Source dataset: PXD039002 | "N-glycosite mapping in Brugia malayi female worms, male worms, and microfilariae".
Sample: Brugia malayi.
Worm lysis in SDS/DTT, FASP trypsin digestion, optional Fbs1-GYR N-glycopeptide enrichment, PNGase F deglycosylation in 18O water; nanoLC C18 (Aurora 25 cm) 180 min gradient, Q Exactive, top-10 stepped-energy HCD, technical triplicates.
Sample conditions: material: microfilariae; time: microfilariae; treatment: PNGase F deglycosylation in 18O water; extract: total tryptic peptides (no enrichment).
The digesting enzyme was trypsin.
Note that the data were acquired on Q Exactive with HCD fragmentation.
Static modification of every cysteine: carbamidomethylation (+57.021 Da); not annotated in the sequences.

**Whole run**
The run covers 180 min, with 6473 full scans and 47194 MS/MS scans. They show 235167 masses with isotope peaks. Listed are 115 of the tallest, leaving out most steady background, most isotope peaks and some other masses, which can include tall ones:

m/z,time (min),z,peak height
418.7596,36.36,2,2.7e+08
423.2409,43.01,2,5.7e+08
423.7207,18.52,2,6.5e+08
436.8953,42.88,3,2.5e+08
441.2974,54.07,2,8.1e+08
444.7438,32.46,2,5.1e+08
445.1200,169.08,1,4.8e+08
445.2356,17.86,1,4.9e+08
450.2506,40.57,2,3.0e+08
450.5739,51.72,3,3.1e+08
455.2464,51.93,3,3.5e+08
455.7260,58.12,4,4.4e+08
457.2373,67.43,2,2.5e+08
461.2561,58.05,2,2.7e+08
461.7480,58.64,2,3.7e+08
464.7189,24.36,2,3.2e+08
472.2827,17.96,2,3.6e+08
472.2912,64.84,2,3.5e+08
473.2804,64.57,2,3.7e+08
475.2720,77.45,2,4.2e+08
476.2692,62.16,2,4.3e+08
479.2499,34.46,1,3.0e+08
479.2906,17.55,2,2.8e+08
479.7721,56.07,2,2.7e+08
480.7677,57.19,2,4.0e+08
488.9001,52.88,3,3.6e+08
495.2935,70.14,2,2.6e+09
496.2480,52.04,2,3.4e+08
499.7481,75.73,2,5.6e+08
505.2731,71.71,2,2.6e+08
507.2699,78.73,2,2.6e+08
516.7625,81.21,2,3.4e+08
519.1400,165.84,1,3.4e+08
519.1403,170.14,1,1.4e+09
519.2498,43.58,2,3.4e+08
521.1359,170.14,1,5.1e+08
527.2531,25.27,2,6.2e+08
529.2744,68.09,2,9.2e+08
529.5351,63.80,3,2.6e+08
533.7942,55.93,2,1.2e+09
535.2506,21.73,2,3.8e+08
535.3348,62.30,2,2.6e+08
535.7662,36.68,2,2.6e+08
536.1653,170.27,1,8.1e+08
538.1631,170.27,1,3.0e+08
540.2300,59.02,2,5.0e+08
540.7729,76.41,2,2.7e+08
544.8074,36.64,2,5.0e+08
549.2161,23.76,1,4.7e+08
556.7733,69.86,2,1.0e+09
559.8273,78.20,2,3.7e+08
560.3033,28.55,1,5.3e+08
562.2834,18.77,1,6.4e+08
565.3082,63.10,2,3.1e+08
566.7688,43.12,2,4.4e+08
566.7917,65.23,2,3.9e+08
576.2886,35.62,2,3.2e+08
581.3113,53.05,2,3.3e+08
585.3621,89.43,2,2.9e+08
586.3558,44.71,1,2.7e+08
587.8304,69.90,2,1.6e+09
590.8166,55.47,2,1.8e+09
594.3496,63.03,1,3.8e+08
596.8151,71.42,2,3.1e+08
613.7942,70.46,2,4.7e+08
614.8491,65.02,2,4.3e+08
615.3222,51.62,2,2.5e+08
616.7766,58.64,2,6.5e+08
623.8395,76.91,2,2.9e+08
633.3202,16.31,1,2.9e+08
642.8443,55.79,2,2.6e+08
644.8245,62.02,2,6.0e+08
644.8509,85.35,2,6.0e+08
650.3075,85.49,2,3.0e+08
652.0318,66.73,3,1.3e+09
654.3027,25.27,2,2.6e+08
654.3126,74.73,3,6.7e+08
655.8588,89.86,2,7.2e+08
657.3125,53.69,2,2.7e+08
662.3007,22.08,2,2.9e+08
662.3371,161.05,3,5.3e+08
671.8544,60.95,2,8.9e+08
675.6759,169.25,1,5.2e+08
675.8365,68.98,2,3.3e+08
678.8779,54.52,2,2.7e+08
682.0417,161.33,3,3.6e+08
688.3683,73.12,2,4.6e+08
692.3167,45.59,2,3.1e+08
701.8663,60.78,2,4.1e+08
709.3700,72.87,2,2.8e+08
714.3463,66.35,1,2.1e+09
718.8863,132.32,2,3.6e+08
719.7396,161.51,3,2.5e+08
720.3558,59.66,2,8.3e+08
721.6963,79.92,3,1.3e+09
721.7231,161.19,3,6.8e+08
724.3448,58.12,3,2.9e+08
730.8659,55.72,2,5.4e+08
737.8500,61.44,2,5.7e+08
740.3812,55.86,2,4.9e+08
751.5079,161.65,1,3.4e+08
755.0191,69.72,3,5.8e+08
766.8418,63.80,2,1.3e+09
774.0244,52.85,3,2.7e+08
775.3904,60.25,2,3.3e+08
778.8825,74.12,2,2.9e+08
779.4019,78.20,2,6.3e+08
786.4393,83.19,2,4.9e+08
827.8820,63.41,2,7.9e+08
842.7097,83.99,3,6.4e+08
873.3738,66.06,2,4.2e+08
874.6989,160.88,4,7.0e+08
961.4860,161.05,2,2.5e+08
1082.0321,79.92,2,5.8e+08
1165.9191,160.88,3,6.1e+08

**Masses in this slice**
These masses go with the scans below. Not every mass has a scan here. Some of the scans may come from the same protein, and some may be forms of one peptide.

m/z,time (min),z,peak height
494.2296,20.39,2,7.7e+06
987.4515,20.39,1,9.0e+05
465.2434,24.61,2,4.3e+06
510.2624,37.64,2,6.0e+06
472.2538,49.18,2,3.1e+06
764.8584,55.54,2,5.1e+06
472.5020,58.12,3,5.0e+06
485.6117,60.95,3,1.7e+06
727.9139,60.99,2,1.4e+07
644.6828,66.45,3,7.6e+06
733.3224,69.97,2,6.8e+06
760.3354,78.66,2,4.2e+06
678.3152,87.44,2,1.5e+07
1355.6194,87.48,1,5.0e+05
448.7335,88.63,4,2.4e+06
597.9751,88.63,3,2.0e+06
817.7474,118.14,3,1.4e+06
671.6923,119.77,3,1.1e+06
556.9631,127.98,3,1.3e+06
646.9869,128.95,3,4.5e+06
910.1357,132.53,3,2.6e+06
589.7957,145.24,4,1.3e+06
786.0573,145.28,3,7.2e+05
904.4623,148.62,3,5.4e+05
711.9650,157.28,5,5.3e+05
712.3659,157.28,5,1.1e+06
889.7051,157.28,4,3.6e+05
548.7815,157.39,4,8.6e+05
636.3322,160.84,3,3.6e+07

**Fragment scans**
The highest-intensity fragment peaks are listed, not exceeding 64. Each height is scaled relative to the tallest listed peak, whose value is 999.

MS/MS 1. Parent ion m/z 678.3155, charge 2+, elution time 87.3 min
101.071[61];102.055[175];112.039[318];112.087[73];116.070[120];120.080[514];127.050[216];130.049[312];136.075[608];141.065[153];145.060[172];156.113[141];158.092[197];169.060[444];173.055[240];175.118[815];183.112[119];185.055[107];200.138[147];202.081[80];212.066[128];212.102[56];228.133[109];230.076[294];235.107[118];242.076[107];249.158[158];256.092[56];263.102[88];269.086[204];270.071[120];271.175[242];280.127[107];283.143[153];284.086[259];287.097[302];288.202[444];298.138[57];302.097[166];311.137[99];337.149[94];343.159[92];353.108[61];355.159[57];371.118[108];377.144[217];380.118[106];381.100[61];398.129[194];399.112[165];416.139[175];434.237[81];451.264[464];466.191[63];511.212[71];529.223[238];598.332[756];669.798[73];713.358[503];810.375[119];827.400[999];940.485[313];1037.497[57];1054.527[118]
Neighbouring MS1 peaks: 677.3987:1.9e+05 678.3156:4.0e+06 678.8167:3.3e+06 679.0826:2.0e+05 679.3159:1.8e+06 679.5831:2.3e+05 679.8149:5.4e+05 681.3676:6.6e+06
Interpreted peaks:
175.12  y1+
288.20  y2+
451.26  y3+
598.33  y4+
713.36  y5+
827.40  y6+
940.49  y7+
1054.53  y8+
130.05  b1+
302.10  b3+
416.14  b4+
529.22  b5+
158.09  y1-NH3+
271.18  y2-NH3+
434.24  y3-NH3+
810.38  y6-NH3+
1037.50  y8-NH3+
169.06  b2-H2O+
284.09  b3-H2O+
398.13  b4-H2O+
399.11  b4-NH3+
511.21  b5-H2O+
102.06  a1+
669.80  p-NH3++
145.06  internal-GD-CO
173.06  internal-GD
200.14  internal-NL-CO
202.08  internal-DN-CO
228.13  internal-NL
230.08  internal-DN
235.11  internal-DF-CO
263.10  internal-DF
283.14  internal-FY-CO
287.10  internal-GDN
311.14  internal-FY
343.16  internal-DNL
377.14  internal-NDF
112.09  Imm-R-NH3
120.08  Imm-F
136.08  Imm-Y
Assignment: (ac)-SGDNLNDFYLR (very high)
From: BMA-MAG-1 (Bma-mag-1, A0A0K0JID9)

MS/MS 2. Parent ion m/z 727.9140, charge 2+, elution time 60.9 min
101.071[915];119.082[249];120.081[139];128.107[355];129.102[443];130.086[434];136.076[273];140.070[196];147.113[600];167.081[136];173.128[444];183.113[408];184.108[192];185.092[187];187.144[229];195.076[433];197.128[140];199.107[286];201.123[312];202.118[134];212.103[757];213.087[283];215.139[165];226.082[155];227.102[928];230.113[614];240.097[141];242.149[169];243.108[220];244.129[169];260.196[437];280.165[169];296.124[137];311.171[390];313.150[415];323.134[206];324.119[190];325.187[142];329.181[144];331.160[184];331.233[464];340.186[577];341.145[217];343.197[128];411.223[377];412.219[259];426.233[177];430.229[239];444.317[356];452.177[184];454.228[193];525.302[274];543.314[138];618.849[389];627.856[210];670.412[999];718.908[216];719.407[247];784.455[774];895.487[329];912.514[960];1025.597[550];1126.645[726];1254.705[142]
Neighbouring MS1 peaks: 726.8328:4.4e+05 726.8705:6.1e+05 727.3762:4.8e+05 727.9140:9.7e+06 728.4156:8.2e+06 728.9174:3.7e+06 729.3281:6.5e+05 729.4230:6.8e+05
Interpreted peaks:
147.11  y1+
260.20  y2+
331.23  y3+
444.32  y4+
670.41  y6+
784.46  y7+
912.51  y8+
1025.60  y9+
1126.65  y10+
1254.71  y11+
627.86  y11++
201.12  b2+
329.18  b3+
430.23  b4+
543.31  b5+
129.10  y1-H2O+
130.09  y1-NH3+
895.49  y8-NH3+
618.85  y11-H2O++
183.11  b2-H2O+
311.17  b3-H2O+
412.22  b4-H2O+
525.30  b5-H2O+
173.13  a2+
718.91  p-H2O++
719.41  p-NH3++
184.11  internal-NP-CO
187.14  internal-TL-CO
197.13  internal-TL-H2O
199.11  internal-PE-CO
202.12  internal-TQ-CO
212.10  internal-NP
215.14  internal-TL
227.10  internal-PE
230.11  internal-TQ
242.15  internal-LQ
243.11  internal-QN
313.15  internal-TQT-H2O
323.13  internal-NPE-H2O
325.19  internal-QTL-H2O
331.16  internal-TQT
340.19  internal-PEL
341.15  internal-NPE
343.20  internal-QTL
411.22  internal-PELA
454.23  internal-NPEL
101.07  Imm-Q
Assignment: VTQTLQNPELALK (very high)
From: Clathrin heavy chain (bma-chc-1, A0A0H5SLM6)

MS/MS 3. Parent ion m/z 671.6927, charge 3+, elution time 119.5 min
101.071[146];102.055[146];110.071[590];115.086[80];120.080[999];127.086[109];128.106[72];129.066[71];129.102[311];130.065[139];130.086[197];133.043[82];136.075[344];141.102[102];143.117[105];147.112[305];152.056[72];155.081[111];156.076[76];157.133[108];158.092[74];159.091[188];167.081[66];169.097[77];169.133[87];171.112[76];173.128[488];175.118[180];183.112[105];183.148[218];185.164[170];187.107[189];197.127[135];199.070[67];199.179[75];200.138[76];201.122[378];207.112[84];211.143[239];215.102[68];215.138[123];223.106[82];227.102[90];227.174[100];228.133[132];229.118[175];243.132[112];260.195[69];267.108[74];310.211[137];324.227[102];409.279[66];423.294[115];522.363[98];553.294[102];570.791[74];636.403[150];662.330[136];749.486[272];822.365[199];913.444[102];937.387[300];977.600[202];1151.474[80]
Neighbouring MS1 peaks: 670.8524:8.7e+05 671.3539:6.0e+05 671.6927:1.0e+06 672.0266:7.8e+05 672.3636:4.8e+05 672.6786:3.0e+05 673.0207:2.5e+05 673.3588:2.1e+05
Interpreted peaks:
147.11  y1+
260.20  y2+
662.33  y6+
822.37  y7+
937.39  y8+
1151.47  y10+
211.14  b2+
324.23  b3+
423.29  b4+
522.36  b5+
636.40  b7+
749.49  b8+
977.60  b10+
129.10  y1-H2O+
130.09  y1-NH3+
183.15  a2+
228.13  internal-GGL
310.21  internal-PIV
409.28  internal-PIVV
102.06  Imm-E
133.04  Imm-C(cam)
Assignment: LPIVVGGLLDVDCSEDAIK (very high)
From: Clathrin heavy chain (bma-chc-1, A0A0H5SLM6)

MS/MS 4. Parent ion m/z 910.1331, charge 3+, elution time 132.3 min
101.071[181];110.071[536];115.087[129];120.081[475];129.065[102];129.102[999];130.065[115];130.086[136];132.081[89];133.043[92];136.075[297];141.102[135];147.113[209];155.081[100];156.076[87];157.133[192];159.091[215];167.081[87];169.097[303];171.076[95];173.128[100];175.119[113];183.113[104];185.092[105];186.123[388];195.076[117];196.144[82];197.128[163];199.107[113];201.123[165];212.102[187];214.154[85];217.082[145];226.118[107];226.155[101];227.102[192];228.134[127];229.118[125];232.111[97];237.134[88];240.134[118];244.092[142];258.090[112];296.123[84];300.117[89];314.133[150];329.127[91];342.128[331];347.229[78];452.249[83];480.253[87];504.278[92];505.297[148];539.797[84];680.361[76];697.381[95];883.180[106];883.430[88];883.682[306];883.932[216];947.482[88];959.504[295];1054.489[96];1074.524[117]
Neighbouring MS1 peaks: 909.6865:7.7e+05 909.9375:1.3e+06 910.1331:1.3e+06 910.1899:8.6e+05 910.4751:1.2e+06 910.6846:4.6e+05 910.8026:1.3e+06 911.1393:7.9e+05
Interpreted peaks:
147.11  y1+
347.23  y3+
505.30  y5+
959.50  y9+
480.25  y9++
1074.52  y10+
697.38  b6+
129.10  y1-H2O+
130.09  y1-NH3+
201.12  y4-NH3++
452.25  b4-H2O+
680.36  b6-NH3+
101.07  a1+
214.15  a2+
Assignment: QLIDQVVQTALSETQDPEDISATVK (high)
From: Clathrin heavy chain (bma-chc-1, A0A0H5SLM6)

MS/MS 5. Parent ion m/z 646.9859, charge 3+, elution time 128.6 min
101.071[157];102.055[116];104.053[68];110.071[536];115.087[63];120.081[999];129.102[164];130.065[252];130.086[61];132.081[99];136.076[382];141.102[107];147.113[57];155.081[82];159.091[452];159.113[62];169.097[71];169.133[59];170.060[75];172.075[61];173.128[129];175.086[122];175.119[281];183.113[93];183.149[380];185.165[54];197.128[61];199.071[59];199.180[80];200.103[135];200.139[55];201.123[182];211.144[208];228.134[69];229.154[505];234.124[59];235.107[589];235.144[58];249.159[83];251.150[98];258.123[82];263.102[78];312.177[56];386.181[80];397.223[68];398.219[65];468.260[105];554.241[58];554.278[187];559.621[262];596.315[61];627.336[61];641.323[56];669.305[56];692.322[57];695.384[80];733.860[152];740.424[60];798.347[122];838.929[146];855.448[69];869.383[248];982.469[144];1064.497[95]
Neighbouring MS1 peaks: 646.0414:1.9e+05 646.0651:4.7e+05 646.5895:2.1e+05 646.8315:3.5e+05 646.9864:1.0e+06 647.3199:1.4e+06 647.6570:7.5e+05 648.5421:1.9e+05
Interpreted peaks:
175.12  y1+
312.18  y2+
554.28  y4+
669.31  y5+
798.35  y6+
869.38  y7+
982.47  y8+
733.86  y12++
838.93  y14++
559.62  y14+++
263.10  b2+
235.11  a2+
183.15  internal-PL-CO
200.10  internal-AQ
200.14  internal-QV-CO
211.14  internal-PL
228.13  internal-QV
258.12  internal-WA
386.18  internal-WAQ
397.22  internal-PLW
468.26  internal-PLWA
596.32  internal-PLWAQ
695.38  internal-PLWAQV
101.07  Imm-Q
102.06  Imm-E
110.07  Imm-H
120.08  Imm-F
159.09  Imm-W
Assignment: DFPLWAQVLAEDNQHR (very high)
From: Clathrin heavy chain (bma-chc-1, A0A0H5SLM6)

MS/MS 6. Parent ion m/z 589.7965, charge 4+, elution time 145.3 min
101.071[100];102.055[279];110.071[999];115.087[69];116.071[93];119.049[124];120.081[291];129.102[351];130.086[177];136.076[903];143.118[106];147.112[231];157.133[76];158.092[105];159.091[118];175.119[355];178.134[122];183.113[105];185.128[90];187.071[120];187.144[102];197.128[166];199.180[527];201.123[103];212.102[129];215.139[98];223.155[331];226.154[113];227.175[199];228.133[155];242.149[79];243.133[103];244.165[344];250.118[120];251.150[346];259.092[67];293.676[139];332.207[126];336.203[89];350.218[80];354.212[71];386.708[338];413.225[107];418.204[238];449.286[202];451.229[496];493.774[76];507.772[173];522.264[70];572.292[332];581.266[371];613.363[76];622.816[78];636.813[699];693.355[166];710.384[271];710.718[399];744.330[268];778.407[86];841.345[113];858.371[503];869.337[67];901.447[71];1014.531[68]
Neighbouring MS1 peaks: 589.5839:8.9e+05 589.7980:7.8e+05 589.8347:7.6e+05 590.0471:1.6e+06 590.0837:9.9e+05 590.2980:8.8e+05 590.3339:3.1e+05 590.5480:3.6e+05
Interpreted peaks:
175.12  y1+
418.20  y3+
581.27  y4+
744.33  y5+
858.37  y6+
251.15  b2+
350.22  b3+
449.29  b4+
293.68  b5++
386.71  b7++
901.45  b8+
451.23  b8++
1014.53  b9+
507.77  b9++
572.29  b10++
636.81  b11++
693.36  b12++
158.09  y1-NH3+
841.35  y6-NH3+
332.21  b3-H2O+
223.16  a2+
187.07  internal-AD
199.18  internal-LI-CO
215.14  internal-EL-CO
227.18  internal-LI
228.13  internal-IN
243.13  internal-EL
259.09  internal-EE
336.20  internal-VVH
101.07  Imm-Q
102.06  Imm-E
110.07  Imm-H
136.08  Imm-Y
Assignment: HIVVHADELEELINYYQDR (very high)
From: Clathrin heavy chain (bma-chc-1, A0A0H5SLM6)

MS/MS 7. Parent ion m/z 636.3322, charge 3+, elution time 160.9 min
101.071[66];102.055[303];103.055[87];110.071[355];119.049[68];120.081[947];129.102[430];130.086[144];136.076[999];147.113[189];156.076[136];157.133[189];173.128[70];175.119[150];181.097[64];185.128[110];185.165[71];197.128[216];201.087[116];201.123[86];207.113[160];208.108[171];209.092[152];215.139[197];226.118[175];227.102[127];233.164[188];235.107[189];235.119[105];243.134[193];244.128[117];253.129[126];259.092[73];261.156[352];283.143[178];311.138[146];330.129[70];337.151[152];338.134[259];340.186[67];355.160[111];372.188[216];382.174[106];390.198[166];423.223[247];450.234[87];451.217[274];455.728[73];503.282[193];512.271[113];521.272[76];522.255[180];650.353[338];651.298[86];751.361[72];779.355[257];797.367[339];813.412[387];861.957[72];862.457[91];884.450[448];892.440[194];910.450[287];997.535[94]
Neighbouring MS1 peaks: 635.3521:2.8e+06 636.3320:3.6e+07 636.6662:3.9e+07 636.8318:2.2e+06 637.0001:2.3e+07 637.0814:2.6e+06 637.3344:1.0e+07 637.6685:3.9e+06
Interpreted peaks:
147.11  y1+
261.16  y2+
390.20  y3+
503.28  y4+
650.35  y5+
813.41  y6+
884.45  y7+
997.54  y8+
226.12  b2+
355.16  b3+
797.37  b7+
910.45  b8+
129.10  y1-H2O+
130.09  y1-NH3+
244.13  y2-NH3+
372.19  y3-H2O+
208.11  b2-H2O+
209.09  b2-NH3+
337.15  b3-H2O+
338.13  b3-NH3+
450.23  b4-H2O+
451.22  b4-NH3+
521.27  b5-H2O+
522.26  b5-NH3+
651.30  b6-NH3+
779.36  b7-H2O+
892.44  b8-H2O+
101.07  a1+
157.13  internal-IA-CO
185.13  internal-IA
201.09  internal-AE
207.11  internal-AY-CO
215.14  internal-EI-CO
227.10  internal-PE
235.11  internal-AY
243.13  internal-EI
259.09  internal-EE
283.14  internal-YF-CO
311.14  internal-YF
330.13  internal-AEE
340.19  internal-PEI
382.17  internal-AYF
102.06  Imm-E
120.08  Imm-F
136.08  Imm-Y
Assignment: QPEIAEELLAYFLENK (very high)
From: Clathrin heavy chain (bma-chc-1, A0A0H5SLM6)

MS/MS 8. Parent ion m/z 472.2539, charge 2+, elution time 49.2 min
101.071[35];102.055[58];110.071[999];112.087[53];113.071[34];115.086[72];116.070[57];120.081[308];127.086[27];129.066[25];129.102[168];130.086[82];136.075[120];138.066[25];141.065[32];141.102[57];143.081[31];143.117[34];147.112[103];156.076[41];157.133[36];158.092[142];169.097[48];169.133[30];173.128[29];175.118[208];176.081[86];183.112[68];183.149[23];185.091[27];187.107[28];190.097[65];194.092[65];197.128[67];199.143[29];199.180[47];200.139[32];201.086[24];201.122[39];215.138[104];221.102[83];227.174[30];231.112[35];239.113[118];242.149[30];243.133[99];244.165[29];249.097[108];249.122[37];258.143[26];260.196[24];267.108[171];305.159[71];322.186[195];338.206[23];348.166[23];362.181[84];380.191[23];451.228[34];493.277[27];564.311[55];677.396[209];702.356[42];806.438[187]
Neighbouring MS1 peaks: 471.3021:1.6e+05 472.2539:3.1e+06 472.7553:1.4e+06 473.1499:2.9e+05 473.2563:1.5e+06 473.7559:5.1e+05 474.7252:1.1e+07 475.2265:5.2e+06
Interpreted peaks:
175.12  y1+
322.19  y2+
451.23  y3+
564.31  y4+
677.40  y5+
806.44  y6+
267.11  b2+
380.19  b3+
493.28  b4+
158.09  y1-NH3+
305.16  y2-NH3+
249.10  b2-H2O+
362.18  b3-H2O+
239.11  a2+
199.18  internal-LL-CO
215.14  internal-EL-CO
227.17  internal-LL
243.13  internal-EL
102.06  Imm-E
110.07  Imm-H
112.09  Imm-R-NH3
120.08  Imm-F
Assignment: HELLEFR (low); else HELIEFR (low)
These differ only by I and L, which have the same mass.
From: Clathrin heavy chain (bma-chc-1, A0A0H5SLM6)

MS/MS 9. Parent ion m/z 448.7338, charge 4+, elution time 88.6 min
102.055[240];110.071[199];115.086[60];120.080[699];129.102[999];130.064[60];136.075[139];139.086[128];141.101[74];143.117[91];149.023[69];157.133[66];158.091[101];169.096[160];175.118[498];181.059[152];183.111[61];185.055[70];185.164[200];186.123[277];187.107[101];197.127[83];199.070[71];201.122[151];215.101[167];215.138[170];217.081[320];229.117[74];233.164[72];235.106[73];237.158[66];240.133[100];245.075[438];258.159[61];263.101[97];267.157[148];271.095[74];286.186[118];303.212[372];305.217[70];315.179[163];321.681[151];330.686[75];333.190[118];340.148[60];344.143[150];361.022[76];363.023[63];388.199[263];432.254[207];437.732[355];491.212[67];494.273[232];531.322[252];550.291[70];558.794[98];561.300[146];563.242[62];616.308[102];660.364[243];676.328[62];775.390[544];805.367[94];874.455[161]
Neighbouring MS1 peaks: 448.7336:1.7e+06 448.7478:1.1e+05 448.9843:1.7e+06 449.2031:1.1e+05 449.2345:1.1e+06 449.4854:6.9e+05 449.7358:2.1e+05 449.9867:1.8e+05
Interpreted peaks:
175.12  y1+
303.21  y2+
432.25  y3+
531.32  y4+
660.36  y5+
330.69  y5++
775.39  y6+
388.20  y6++
874.46  y7+
437.73  y7++
494.27  y8++
558.79  y9++
616.31  y10++
186.12  b2+
333.19  b3+
561.30  b5+
676.33  b6+
805.37  b7+
158.09  y1-NH3+
286.19  y2-NH3+
321.68  y5-H2O++
169.10  b2-NH3+
315.18  b3-H2O+
187.11  internal-VD-CO
201.12  internal-DI-CO
215.10  internal-VD
217.08  internal-DE-CO
229.12  internal-DI
235.11  internal-FD-CO
245.08  internal-DE
263.10  internal-FD
344.14  internal-DID
491.21  internal-FDID
102.06  Imm-E
120.08  Imm-F
Assignment: GKFDIDELVDEVEKR (very high)
From: Clathrin heavy chain (bma-chc-1, A0A0H5SLM6)

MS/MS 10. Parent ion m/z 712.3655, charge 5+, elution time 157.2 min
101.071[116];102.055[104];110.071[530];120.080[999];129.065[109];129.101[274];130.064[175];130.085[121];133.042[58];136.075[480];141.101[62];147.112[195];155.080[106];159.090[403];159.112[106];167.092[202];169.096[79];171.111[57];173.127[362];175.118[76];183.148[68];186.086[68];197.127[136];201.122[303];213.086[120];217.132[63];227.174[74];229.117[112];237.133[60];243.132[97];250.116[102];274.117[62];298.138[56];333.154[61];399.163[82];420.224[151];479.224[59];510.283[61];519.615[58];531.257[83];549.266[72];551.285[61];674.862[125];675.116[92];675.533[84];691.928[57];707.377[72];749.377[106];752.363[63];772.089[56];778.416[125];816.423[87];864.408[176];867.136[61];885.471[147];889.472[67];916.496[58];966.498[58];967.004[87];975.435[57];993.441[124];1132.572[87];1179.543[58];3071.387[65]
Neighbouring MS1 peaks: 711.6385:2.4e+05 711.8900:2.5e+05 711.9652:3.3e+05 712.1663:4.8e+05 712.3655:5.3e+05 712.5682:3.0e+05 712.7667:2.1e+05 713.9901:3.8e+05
Interpreted peaks:
147.11  y1+
420.22  y3+
549.27  y4+
749.38  y6+
864.41  y7+
993.44  y8+
1179.54  y10+
201.12  b2+
916.50  b8+
778.42  b13++
966.50  b16++
1132.57  b19++
129.10  y1-H2O+
130.09  y1-NH3+
531.26  y4-H2O+
975.44  y8-H2O+
173.13  a2+
186.09  internal-GQ
213.09  internal-PD
229.12  internal-VE
237.13  internal-VH
243.13  internal-LE
274.12  internal-CL
333.15  internal-FGQ
399.16  internal-PDW
101.07  Imm-Q
102.06  Imm-E
110.07  Imm-H
120.08  Imm-F
133.04  Imm-C(cam)
136.08  Imm-Y
159.09  Imm-W
967.00  b16++ isotope
Assignment: TVVHTQHLKPDWLVNYFGQLSVEDSLECLK as its M+2 isotope (high)
From: Clathrin heavy chain (bma-chc-1, A0A0H5SLM6)

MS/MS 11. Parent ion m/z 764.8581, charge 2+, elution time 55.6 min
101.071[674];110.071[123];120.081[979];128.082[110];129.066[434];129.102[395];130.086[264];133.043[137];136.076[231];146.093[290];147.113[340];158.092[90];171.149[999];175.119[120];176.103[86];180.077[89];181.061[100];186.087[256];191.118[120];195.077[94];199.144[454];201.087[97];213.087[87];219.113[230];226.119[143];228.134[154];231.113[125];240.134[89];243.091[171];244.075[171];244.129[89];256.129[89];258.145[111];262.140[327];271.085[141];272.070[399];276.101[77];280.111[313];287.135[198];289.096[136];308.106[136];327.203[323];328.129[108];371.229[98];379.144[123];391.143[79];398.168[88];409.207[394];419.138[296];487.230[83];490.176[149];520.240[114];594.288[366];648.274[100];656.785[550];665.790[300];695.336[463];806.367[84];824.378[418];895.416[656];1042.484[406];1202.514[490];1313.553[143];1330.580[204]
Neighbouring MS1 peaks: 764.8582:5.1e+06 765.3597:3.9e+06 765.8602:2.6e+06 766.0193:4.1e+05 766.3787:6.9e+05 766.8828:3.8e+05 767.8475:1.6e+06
Interpreted peaks:
147.11  y1+
262.14  y2+
409.21  y3+
594.29  y5+
695.34  y6+
824.38  y7+
895.42  y8+
1042.48  y9+
1202.51  y10+
1330.58  y11+
665.79  y11++
199.14  b2+
327.20  b3+
487.23  b4+
129.10  y1-H2O+
130.09  y1-NH3+
244.13  y2-H2O+
520.24  y4-NH3+
806.37  y7-H2O+
1313.55  y11-NH3+
656.79  y11-H2O++
171.15  a2+
158.09  internal-GQ-CO
186.09  internal-GQ
191.12  internal-FA-CO
201.09  internal-AE
219.11  internal-FA
228.13  internal-VQ
280.11  internal-CF-CO
287.14  internal-TGQ
289.10  internal-QC
308.11  internal-CF
379.14  internal-CFA
101.07  Imm-Q
120.08  Imm-F
133.04  Imm-C(cam)
Assignment: VVQCFAETGQFDK (very high)
From: Clathrin heavy chain (bma-chc-1, A0A0H5SLM6)

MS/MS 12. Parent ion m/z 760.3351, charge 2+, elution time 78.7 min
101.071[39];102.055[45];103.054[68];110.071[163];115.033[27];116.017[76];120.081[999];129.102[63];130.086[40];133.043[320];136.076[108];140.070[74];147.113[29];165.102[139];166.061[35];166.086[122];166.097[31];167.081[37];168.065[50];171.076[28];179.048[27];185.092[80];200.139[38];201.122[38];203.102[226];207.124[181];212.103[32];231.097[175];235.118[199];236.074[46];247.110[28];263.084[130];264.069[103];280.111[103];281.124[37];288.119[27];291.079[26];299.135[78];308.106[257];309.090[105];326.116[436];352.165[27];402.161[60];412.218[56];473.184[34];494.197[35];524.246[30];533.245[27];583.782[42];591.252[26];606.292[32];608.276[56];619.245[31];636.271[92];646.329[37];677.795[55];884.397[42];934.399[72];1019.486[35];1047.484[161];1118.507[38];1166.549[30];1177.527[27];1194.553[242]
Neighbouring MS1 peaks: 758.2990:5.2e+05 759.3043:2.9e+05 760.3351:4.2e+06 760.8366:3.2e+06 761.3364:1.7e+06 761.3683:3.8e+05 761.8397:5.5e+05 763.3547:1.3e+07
Interpreted peaks:
166.09  y1+
326.12  y2+
473.18  y3+
884.40  y7+
1118.51  y9+
231.10  b2+
288.12  b3+
402.16  b4+
636.27  b6+
934.40  b9+
1047.48  b10+
524.25  b10++
1194.55  b11+
677.80  b12++
308.11  y2-H2O+
619.25  b6-NH3+
1177.53  b11-NH3+
203.10  a2+
608.28  a6+
1019.49  a10+
167.08  internal-PS-H2O
185.09  internal-PS
207.12  internal-PH-CO
212.10  internal-NP
235.12  internal-PH
281.12  internal-PSN-H2O
299.14  internal-PSN
412.22  internal-PSNL
533.25  internal-PHPSN
646.33  internal-PHPSNL
102.06  Imm-E
110.07  Imm-H
120.08  Imm-F
133.04  Imm-C(cam)
Assignment: TEGNPHPSNLFCF (very high)
From: Clathrin heavy chain (bma-chc-1, A0A0H5SLM6)

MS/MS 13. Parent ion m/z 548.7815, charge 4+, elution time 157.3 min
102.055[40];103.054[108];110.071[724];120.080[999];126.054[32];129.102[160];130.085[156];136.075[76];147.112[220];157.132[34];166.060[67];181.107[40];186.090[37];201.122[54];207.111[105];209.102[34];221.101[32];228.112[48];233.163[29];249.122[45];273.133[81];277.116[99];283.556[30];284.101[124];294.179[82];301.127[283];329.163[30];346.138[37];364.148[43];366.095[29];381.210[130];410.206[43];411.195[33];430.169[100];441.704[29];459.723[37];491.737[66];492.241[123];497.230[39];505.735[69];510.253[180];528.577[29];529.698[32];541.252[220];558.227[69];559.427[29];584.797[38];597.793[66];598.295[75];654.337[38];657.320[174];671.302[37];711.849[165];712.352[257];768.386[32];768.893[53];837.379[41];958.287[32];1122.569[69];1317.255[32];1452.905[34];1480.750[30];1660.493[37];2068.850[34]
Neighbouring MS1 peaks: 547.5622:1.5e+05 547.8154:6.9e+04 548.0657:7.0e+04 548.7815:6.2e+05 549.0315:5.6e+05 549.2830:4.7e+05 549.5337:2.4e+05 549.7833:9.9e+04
Interpreted peaks:
147.11  y1+
294.18  y2+
381.21  y3+
510.25  y4+
657.32  y5+
329.16  y5++
301.13  b2+
430.17  b3+
558.23  b4+
505.74  b8++
541.25  b9++
597.79  b10++
654.34  b11++
711.85  b12++
768.39  b13++
129.10  y1-H2O+
130.09  y1-NH3+
492.24  y4-H2O+
273.13  a2+
181.11  internal-HA-CO
209.10  internal-HA
249.12  internal-FE-CO
277.12  internal-FE
346.14  internal-FES-H2O
364.15  internal-FES
411.20  internal-TTHA
102.06  Imm-E
110.07  Imm-H
120.08  Imm-F
136.08  Imm-Y
598.30  b10++ isotope
712.35  b12++ isotope
768.89  b13++ isotope
Assignment: YHEQLTTHALIDLFESFK (very high)
From: Clathrin heavy chain (bma-chc-1, A0A0H5SLM6)

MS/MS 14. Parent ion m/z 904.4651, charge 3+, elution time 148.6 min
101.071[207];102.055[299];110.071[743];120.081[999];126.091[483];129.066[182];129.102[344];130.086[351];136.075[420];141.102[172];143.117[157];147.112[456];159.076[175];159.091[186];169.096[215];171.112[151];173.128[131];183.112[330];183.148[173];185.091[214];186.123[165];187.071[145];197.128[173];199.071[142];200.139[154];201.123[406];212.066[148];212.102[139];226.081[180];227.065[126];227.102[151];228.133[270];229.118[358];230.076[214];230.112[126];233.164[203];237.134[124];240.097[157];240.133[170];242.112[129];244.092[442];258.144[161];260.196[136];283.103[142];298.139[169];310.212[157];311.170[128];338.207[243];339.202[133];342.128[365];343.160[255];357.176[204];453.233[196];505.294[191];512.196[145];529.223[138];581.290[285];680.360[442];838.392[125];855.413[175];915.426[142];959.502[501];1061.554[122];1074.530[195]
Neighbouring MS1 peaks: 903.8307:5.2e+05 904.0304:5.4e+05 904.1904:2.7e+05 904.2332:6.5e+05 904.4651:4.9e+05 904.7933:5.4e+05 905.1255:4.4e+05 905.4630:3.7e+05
Relative to scan 4, the neutral mass is about 17.00 Da lighter. Recurring here: scan 4's y1+, y5+, y9+ and y10+.
Interpreted peaks:
147.11  y1+
505.29  y5+
959.50  y9+
1074.53  y10+
338.21  b3+
453.23  b4+
581.29  b5+
680.36  b6+
129.10  y1-H2O+
130.09  y1-NH3+
201.12  y4-NH3++
1061.55  b10-H2O+
197.13  a2+
310.21  a3+
342.13  internal-DPE
343.16  internal-DQV
357.18  internal-IDQ
101.07  Imm-Q
102.06  Imm-E
Assignment: (pyro)-QLIDQVVQTALSETQDPEDISATVK (high)
From: Clathrin heavy chain (bma-chc-1, A0A0H5SLM6)

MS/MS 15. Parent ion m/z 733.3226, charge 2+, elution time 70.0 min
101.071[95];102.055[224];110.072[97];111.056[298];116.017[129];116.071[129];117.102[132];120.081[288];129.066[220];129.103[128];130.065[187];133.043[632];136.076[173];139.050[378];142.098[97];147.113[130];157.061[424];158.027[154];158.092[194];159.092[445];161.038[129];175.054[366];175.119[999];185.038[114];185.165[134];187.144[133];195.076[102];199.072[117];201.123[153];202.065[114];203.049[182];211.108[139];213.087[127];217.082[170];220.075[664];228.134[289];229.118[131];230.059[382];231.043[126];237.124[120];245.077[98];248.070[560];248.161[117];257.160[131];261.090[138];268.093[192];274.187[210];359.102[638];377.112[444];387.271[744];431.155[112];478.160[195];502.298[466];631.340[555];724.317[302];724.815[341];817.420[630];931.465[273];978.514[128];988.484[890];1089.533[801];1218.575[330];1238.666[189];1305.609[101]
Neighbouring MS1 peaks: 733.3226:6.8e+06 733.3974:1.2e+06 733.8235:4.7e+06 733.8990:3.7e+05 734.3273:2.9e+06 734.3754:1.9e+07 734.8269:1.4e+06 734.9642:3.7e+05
Interpreted peaks:
175.12  y1+
274.19  y2+
387.27  y3+
502.30  y4+
631.34  y5+
817.42  y6+
931.47  y7+
988.48  y8+
1089.53  y9+
1218.58  y10+
1305.61  y11+
248.07  b2+
377.11  b3+
478.16  b4+
158.09  y1-NH3+
257.16  y2-NH3+
230.06  b2-H2O+
359.10  b3-H2O+
133.04  a1+
220.08  a2+
724.32  p-H2O++
724.82  p-NH3++
199.07  internal-SE-H2O
201.12  internal-DL-CO
217.08  internal-SE
229.12  internal-DL
245.08  internal-ED
431.16  internal-WED
102.06  Imm-E
159.09  Imm-W
Assignment: CSETGNWEDLVR (very high)
From: Clathrin heavy chain (bma-chc-1, A0A0H5SLM6)

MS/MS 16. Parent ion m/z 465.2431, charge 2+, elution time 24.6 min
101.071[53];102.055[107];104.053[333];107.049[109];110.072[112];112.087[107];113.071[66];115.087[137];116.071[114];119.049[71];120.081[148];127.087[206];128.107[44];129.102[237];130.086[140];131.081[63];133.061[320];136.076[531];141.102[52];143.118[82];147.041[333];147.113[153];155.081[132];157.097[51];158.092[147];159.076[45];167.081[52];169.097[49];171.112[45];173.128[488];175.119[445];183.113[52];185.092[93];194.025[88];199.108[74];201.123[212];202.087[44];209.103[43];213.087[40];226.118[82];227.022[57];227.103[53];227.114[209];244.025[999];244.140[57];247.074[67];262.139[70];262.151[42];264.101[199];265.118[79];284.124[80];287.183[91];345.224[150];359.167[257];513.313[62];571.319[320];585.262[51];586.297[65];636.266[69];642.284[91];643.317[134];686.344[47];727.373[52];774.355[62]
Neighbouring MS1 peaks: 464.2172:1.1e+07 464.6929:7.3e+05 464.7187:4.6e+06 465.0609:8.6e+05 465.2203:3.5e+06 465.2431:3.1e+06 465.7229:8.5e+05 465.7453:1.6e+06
Interpreted peaks:
175.12  y1+
345.22  y3+
571.32  y5+
686.34  y6+
244.14  b2+
359.17  b3+
585.26  b5+
642.28  b6+
158.09  y1-NH3+
227.11  b2-NH3+
102.06  Imm-E
112.09  Imm-R-NH3
Assignment: SRDPEGLR (very high)
From: BMA-MAG-1 (Bma-mag-1, A0A0K0JID9)

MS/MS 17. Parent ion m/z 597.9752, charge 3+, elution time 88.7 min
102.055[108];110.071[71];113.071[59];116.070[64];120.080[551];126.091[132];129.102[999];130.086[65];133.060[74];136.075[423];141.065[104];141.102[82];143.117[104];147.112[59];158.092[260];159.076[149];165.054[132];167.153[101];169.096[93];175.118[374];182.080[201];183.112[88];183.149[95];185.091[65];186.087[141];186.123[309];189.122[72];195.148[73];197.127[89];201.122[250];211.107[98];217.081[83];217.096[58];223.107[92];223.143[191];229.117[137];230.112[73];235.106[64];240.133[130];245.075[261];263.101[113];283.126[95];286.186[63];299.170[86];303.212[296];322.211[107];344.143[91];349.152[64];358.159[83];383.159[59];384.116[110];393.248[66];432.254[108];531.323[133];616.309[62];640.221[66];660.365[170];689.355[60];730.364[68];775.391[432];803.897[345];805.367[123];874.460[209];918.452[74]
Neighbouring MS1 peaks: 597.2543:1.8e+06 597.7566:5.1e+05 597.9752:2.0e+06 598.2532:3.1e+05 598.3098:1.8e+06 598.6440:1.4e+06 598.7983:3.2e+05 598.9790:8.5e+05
The same neutral mass as scan 9, in a different charge state and at about the same time. The peaks in common include that scan's y1+, y2+, y3+, y4+, y5+, y6+, y7+ and y10++.
Interpreted peaks:
175.12  y1+
303.21  y2+
432.25  y3+
531.32  y4+
660.37  y5+
775.39  y6+
874.46  y7+
616.31  y10++
730.36  y12++
803.90  y13++
186.12  b2+
805.37  b7+
918.45  b8+
158.09  y1-NH3+
286.19  y2-NH3+
169.10  b2-NH3+
344.14  internal-DID
358.16  internal-IDE
102.06  Imm-E
120.08  Imm-F
Assignment: GKFDIDELVDEVEKR (very high)
From: Clathrin heavy chain (bma-chc-1, A0A0H5SLM6)

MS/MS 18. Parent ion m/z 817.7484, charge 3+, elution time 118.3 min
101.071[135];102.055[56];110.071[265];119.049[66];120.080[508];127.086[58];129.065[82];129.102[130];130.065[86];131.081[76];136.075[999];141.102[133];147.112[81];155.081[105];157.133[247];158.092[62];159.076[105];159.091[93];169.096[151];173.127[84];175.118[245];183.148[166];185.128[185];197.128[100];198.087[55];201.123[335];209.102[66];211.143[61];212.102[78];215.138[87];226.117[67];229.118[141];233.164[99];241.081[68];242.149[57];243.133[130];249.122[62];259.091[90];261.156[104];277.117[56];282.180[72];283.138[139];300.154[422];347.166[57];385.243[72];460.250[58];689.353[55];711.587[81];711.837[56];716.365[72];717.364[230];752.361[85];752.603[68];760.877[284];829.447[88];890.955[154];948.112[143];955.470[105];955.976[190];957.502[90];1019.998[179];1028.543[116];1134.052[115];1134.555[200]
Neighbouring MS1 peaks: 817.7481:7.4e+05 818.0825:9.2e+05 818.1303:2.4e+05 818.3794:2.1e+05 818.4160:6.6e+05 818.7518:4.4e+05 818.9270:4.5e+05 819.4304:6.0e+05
Interpreted peaks:
175.12  y1+
347.17  y3+
460.25  y4+
716.37  y6+
829.45  y7+
957.50  y8+
1028.54  y9+
717.36  y13++
760.88  y14++
890.96  y16++
955.47  y17++
1020.00  y18++
1134.05  y20++
185.13  b2+
300.15  b3+
158.09  y1-NH3+
752.36  y14-NH3++
157.13  a2+
127.09  internal-GP-CO
155.08  internal-GP
173.13  internal-IS-CO
201.12  internal-IS
209.10  internal-HA
212.10  internal-PN
215.14  internal-LE-CO
229.12  internal-DL
233.16  internal-FI-CO
241.08  internal-EE-H2O
242.15  internal-QI
243.13  internal-LE
249.12  internal-EF-CO
259.09  internal-EE
261.16  internal-FI
277.12  internal-EF
101.07  Imm-Q
102.06  Imm-E
110.07  Imm-H
120.08  Imm-F
955.98  y17++ isotope
1134.56  y20++ isotope
Assignment: LADLEEFISGPNHAQIQQIGDR (very high)
From: Clathrin heavy chain (bma-chc-1, A0A0H5SLM6)

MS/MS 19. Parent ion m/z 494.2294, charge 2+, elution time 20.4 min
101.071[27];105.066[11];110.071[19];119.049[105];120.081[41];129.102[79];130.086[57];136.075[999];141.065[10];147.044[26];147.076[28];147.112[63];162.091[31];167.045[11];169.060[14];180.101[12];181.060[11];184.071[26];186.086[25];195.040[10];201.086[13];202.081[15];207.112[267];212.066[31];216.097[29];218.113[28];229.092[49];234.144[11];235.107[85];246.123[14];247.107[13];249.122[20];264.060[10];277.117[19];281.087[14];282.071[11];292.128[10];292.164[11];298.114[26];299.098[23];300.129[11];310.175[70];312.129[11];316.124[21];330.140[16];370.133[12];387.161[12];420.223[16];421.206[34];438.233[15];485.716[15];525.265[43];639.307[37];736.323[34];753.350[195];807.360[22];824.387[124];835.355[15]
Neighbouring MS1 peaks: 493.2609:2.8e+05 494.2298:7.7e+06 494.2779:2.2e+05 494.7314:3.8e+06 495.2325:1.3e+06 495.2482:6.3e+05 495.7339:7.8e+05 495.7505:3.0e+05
Interpreted peaks:
147.11  y1+
310.18  y2+
438.23  y3+
525.27  y4+
639.31  y5+
753.35  y6+
824.39  y7+
235.11  b2+
129.10  y1-H2O+
130.09  y1-NH3+
292.16  y2-H2O+
420.22  y3-H2O+
421.21  y3-NH3+
736.32  y6-NH3+
807.36  y7-NH3+
207.11  a2+
485.72  p-NH3++
184.07  internal-NS-H2O
186.09  internal-AN
202.08  internal-NS
216.10  internal-SQ
229.09  internal-NN
292.13  internal-QY
298.11  internal-NNS-H2O
300.13  internal-ANN
312.13  internal-NSQ-H2O
316.12  internal-NNS
330.14  internal-NSQ
387.16  internal-ANNS
101.07  Imm-Q
136.08  Imm-Y
Assignment: YANNSQYK (very high)
From: BMA-MAG-1 (Bma-mag-1, A0A0K0JID9)

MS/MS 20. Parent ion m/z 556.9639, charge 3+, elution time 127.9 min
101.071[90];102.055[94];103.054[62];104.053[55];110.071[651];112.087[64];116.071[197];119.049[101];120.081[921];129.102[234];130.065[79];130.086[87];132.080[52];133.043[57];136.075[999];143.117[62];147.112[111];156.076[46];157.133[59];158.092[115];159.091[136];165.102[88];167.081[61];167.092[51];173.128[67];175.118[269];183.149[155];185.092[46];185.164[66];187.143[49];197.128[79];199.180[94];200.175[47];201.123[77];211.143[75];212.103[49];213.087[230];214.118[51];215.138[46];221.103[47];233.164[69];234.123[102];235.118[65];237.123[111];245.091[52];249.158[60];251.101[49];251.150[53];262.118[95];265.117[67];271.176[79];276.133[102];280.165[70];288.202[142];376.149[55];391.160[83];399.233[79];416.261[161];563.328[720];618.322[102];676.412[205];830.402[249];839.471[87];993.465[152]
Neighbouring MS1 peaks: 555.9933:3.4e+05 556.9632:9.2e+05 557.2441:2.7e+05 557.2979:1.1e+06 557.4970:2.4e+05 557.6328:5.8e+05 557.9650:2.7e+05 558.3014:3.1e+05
Interpreted peaks:
175.12  y1+
288.20  y2+
416.26  y3+
563.33  y4+
676.41  y5+
839.47  y6+
618.32  b5+
830.40  b7+
993.47  b8+
158.09  y1-NH3+
271.18  y2-NH3+
399.23  y3-NH3+
211.14  b2-NH3+
200.18  a2+
185.09  internal-PD-CO
213.09  internal-PD
214.12  internal-VN
234.12  internal-NF-CO
262.12  internal-NF
276.13  internal-FQ
376.15  internal-PDY
391.16  internal-NFE
101.07  Imm-Q
102.06  Imm-E
112.09  Imm-R-NH3
120.08  Imm-F
136.08  Imm-Y
Assignment: KVNFEPDYLFQLR (very high)
From: Clathrin heavy chain (bma-chc-1, A0A0H5SLM6)

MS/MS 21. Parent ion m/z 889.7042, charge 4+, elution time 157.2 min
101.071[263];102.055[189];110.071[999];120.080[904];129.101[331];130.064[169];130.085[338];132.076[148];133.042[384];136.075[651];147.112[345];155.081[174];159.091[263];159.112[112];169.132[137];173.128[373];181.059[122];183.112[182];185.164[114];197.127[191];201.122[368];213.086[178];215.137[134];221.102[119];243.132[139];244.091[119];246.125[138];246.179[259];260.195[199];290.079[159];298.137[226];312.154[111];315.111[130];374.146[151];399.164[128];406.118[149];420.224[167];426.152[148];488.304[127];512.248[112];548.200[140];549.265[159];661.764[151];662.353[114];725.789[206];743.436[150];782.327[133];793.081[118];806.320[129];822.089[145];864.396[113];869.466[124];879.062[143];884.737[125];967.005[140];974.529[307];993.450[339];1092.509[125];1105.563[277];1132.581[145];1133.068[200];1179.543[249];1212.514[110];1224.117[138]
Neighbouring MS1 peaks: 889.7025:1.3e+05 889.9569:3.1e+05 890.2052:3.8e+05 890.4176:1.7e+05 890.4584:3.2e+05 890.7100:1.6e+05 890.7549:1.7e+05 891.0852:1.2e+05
Interpreted peaks:
147.11  y1+
260.20  y2+
420.22  y3+
549.27  y4+
662.35  y5+
864.40  y7+
993.45  y8+
1092.51  y9+
1179.54  y10+
201.12  b2+
1132.58  b19++
793.08  b20+++
822.09  b21+++
129.10  y1-H2O+
130.09  y1-NH3+
183.11  b2-H2O+
1224.12  b21-NH3++
173.13  a2+
213.09  internal-PD
215.14  internal-LE-CO
243.13  internal-LE
290.08  internal-EC
399.16  internal-PDW
512.25  internal-PDWL
101.07  Imm-Q
102.06  Imm-E
110.07  Imm-H
120.08  Imm-F
133.04  Imm-C(cam)
136.08  Imm-Y
159.09  Imm-W
Assignment: TVVHTQHLKPDWLVNYFGQLSVEDSLECLK (high)
From: Clathrin heavy chain (bma-chc-1, A0A0H5SLM6)

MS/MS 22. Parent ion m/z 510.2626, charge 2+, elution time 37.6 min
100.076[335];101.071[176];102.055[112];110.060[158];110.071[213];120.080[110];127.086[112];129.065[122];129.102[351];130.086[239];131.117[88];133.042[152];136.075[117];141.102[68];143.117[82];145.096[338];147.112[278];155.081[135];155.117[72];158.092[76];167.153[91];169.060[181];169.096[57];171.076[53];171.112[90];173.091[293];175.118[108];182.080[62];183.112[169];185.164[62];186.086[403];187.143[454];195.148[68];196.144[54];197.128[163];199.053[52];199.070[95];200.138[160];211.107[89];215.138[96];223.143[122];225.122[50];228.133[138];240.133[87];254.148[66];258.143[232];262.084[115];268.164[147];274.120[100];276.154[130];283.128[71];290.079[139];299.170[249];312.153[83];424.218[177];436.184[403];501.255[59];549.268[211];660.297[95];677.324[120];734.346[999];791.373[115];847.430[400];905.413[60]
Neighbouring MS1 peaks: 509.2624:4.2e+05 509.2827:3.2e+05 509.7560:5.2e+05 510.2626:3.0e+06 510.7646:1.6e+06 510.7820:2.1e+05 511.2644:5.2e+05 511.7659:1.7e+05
Interpreted peaks:
147.11  y1+
276.15  y2+
436.18  y3+
549.27  y4+
677.32  y5+
734.35  y6+
847.43  y7+
424.22  y7++
173.09  b2+
129.10  y1-H2O+
130.09  y1-NH3+
258.14  y2-H2O+
660.30  y5-NH3+
155.08  b2-H2O+
268.16  b3-H2O+
145.10  a2+
501.26  p-H2O++
143.12  internal-IG-CO
158.09  internal-GQ-CO
171.11  internal-IG
186.09  internal-GQ
187.14  internal-TI-CO
197.13  internal-TI-H2O
215.14  internal-TI
262.08  internal-CE-CO
274.12  internal-LC
290.08  internal-CE
299.17  internal-IGQ
101.07  Imm-Q
102.06  Imm-E
133.04  Imm-C(cam)
Assignment: ATIGQLCEK (very high)
From: Clathrin heavy chain (bma-chc-1, A0A0H5SLM6)

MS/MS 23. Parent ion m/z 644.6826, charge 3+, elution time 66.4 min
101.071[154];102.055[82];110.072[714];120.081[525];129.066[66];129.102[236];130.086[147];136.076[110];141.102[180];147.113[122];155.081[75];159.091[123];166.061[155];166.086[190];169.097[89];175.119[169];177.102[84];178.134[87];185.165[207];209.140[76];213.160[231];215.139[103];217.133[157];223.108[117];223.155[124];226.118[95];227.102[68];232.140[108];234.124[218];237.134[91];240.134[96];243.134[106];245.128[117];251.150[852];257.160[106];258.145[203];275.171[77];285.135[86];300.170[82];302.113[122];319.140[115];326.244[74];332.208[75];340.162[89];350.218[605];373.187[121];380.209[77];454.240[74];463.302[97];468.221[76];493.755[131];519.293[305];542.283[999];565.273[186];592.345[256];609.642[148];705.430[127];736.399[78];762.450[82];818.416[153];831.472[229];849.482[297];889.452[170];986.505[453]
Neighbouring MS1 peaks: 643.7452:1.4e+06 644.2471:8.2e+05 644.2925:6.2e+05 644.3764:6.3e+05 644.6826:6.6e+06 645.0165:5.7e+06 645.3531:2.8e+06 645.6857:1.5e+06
Interpreted peaks:
147.11  y1+
275.17  y2+
519.29  y4+
818.42  y7+
889.45  y8+
986.51  y9+
493.76  y9++
542.28  y10++
251.15  b2+
350.22  b3+
463.30  b4+
592.35  b5+
705.43  b6+
762.45  b7+
849.48  b8+
129.10  y1-H2O+
130.09  y1-NH3+
257.16  y2-H2O+
258.15  y2-NH3+
332.21  b3-H2O+
831.47  b8-H2O+
223.16  a2+
129.07  internal-AG
141.10  internal-PA-CO
169.10  internal-PA
185.17  internal-VI-CO
209.14  internal-HV-CO
213.16  internal-VI
215.14  internal-IE-CO
217.13  internal-PF-CO
226.12  internal-QP
237.13  internal-HV
243.13  internal-IE
245.13  internal-PF
340.16  internal-NQP
373.19  internal-QPF
468.22  internal-PAGNQ
565.27  internal-PPAGNQ
101.07  Imm-Q
102.06  Imm-E
110.07  Imm-H
120.08  Imm-F
Assignment: LHVIEIGSPPAGNQPFQK (very high)
From: Clathrin heavy chain (bma-chc-1, A0A0H5SLM6)

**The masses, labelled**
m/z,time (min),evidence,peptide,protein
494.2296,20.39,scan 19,YANNSQYK,Bma-mag-1
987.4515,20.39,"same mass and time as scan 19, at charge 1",YANNSQYK,Bma-mag-1
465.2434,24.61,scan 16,SRDPEGLR,Bma-mag-1
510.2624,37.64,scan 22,ATIGQLCEK,bma-chc-1
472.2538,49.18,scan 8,HELLEFR (I or L uncertain),bma-chc-1
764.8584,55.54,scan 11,VVQCFAETGQFDK,bma-chc-1
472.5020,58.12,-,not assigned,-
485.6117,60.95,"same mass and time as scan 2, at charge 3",VTQTLQNPELALK,bma-chc-1
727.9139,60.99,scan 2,VTQTLQNPELALK,bma-chc-1
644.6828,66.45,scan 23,LHVIEIGSPPAGNQPFQK,bma-chc-1
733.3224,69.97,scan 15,CSETGNWEDLVR,bma-chc-1
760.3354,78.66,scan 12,TEGNPHPSNLFCF,bma-chc-1
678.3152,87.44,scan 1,(ac)-SGDNLNDFYLR,Bma-mag-1
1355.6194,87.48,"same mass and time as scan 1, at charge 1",(ac)-SGDNLNDFYLR,Bma-mag-1
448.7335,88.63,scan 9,GKFDIDELVDEVEKR,bma-chc-1
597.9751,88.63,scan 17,GKFDIDELVDEVEKR,bma-chc-1
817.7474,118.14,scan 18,LADLEEFISGPNHAQIQQIGDR,bma-chc-1
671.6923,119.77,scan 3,LPIVVGGLLDVDCSEDAIK,bma-chc-1
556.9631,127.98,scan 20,KVNFEPDYLFQLR,bma-chc-1
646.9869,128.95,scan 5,DFPLWAQVLAEDNQHR,bma-chc-1
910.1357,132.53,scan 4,QLIDQVVQTALSETQDPEDISATVK,bma-chc-1
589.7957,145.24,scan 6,HIVVHADELEELINYYQDR,bma-chc-1
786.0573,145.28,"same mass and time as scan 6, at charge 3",HIVVHADELEELINYYQDR,bma-chc-1
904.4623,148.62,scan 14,(pyro)-QLIDQVVQTALSETQDPEDISATVK,bma-chc-1
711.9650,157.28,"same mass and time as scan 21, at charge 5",TVVHTQHLKPDWLVNYFGQLSVEDSLECLK,bma-chc-1
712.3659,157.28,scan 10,TVVHTQHLKPDWLVNYFGQLSVEDSLECLK as its M+2 isotope,bma-chc-1
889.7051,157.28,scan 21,TVVHTQHLKPDWLVNYFGQLSVEDSLECLK,bma-chc-1
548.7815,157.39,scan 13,YHEQLTTHALIDLFESFK,bma-chc-1
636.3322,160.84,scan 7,QPEIAEELLAYFLENK,bma-chc-1

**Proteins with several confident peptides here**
- Scans 1, 16 and 19: 3 peptides of BMA-MAG-1 (Bma-mag-1, A0A0K0JID9). These scans cover residues 2-12, 38-45 and 117-124 of its 150 residues.
- Scans 2, 3, 4, 5, 6, 7, 8, 9, 10, 11, 12, 13, 14, 15, 17, 18, 20, 21, 22 and 23: 17 peptides of Clathrin heavy chain (bma-chc-1, A0A0H5SLM6). These scans cover residues 206-218, 228-245, 338-350, 488-500, 507-519, 613-621, 641-670, 691-708, 814-832, 840-854, 954-969, 971-995, 1146-1157, 1185-1206, 1277-1295, 1504-1510 and 1548-1563 of its 1694 residues.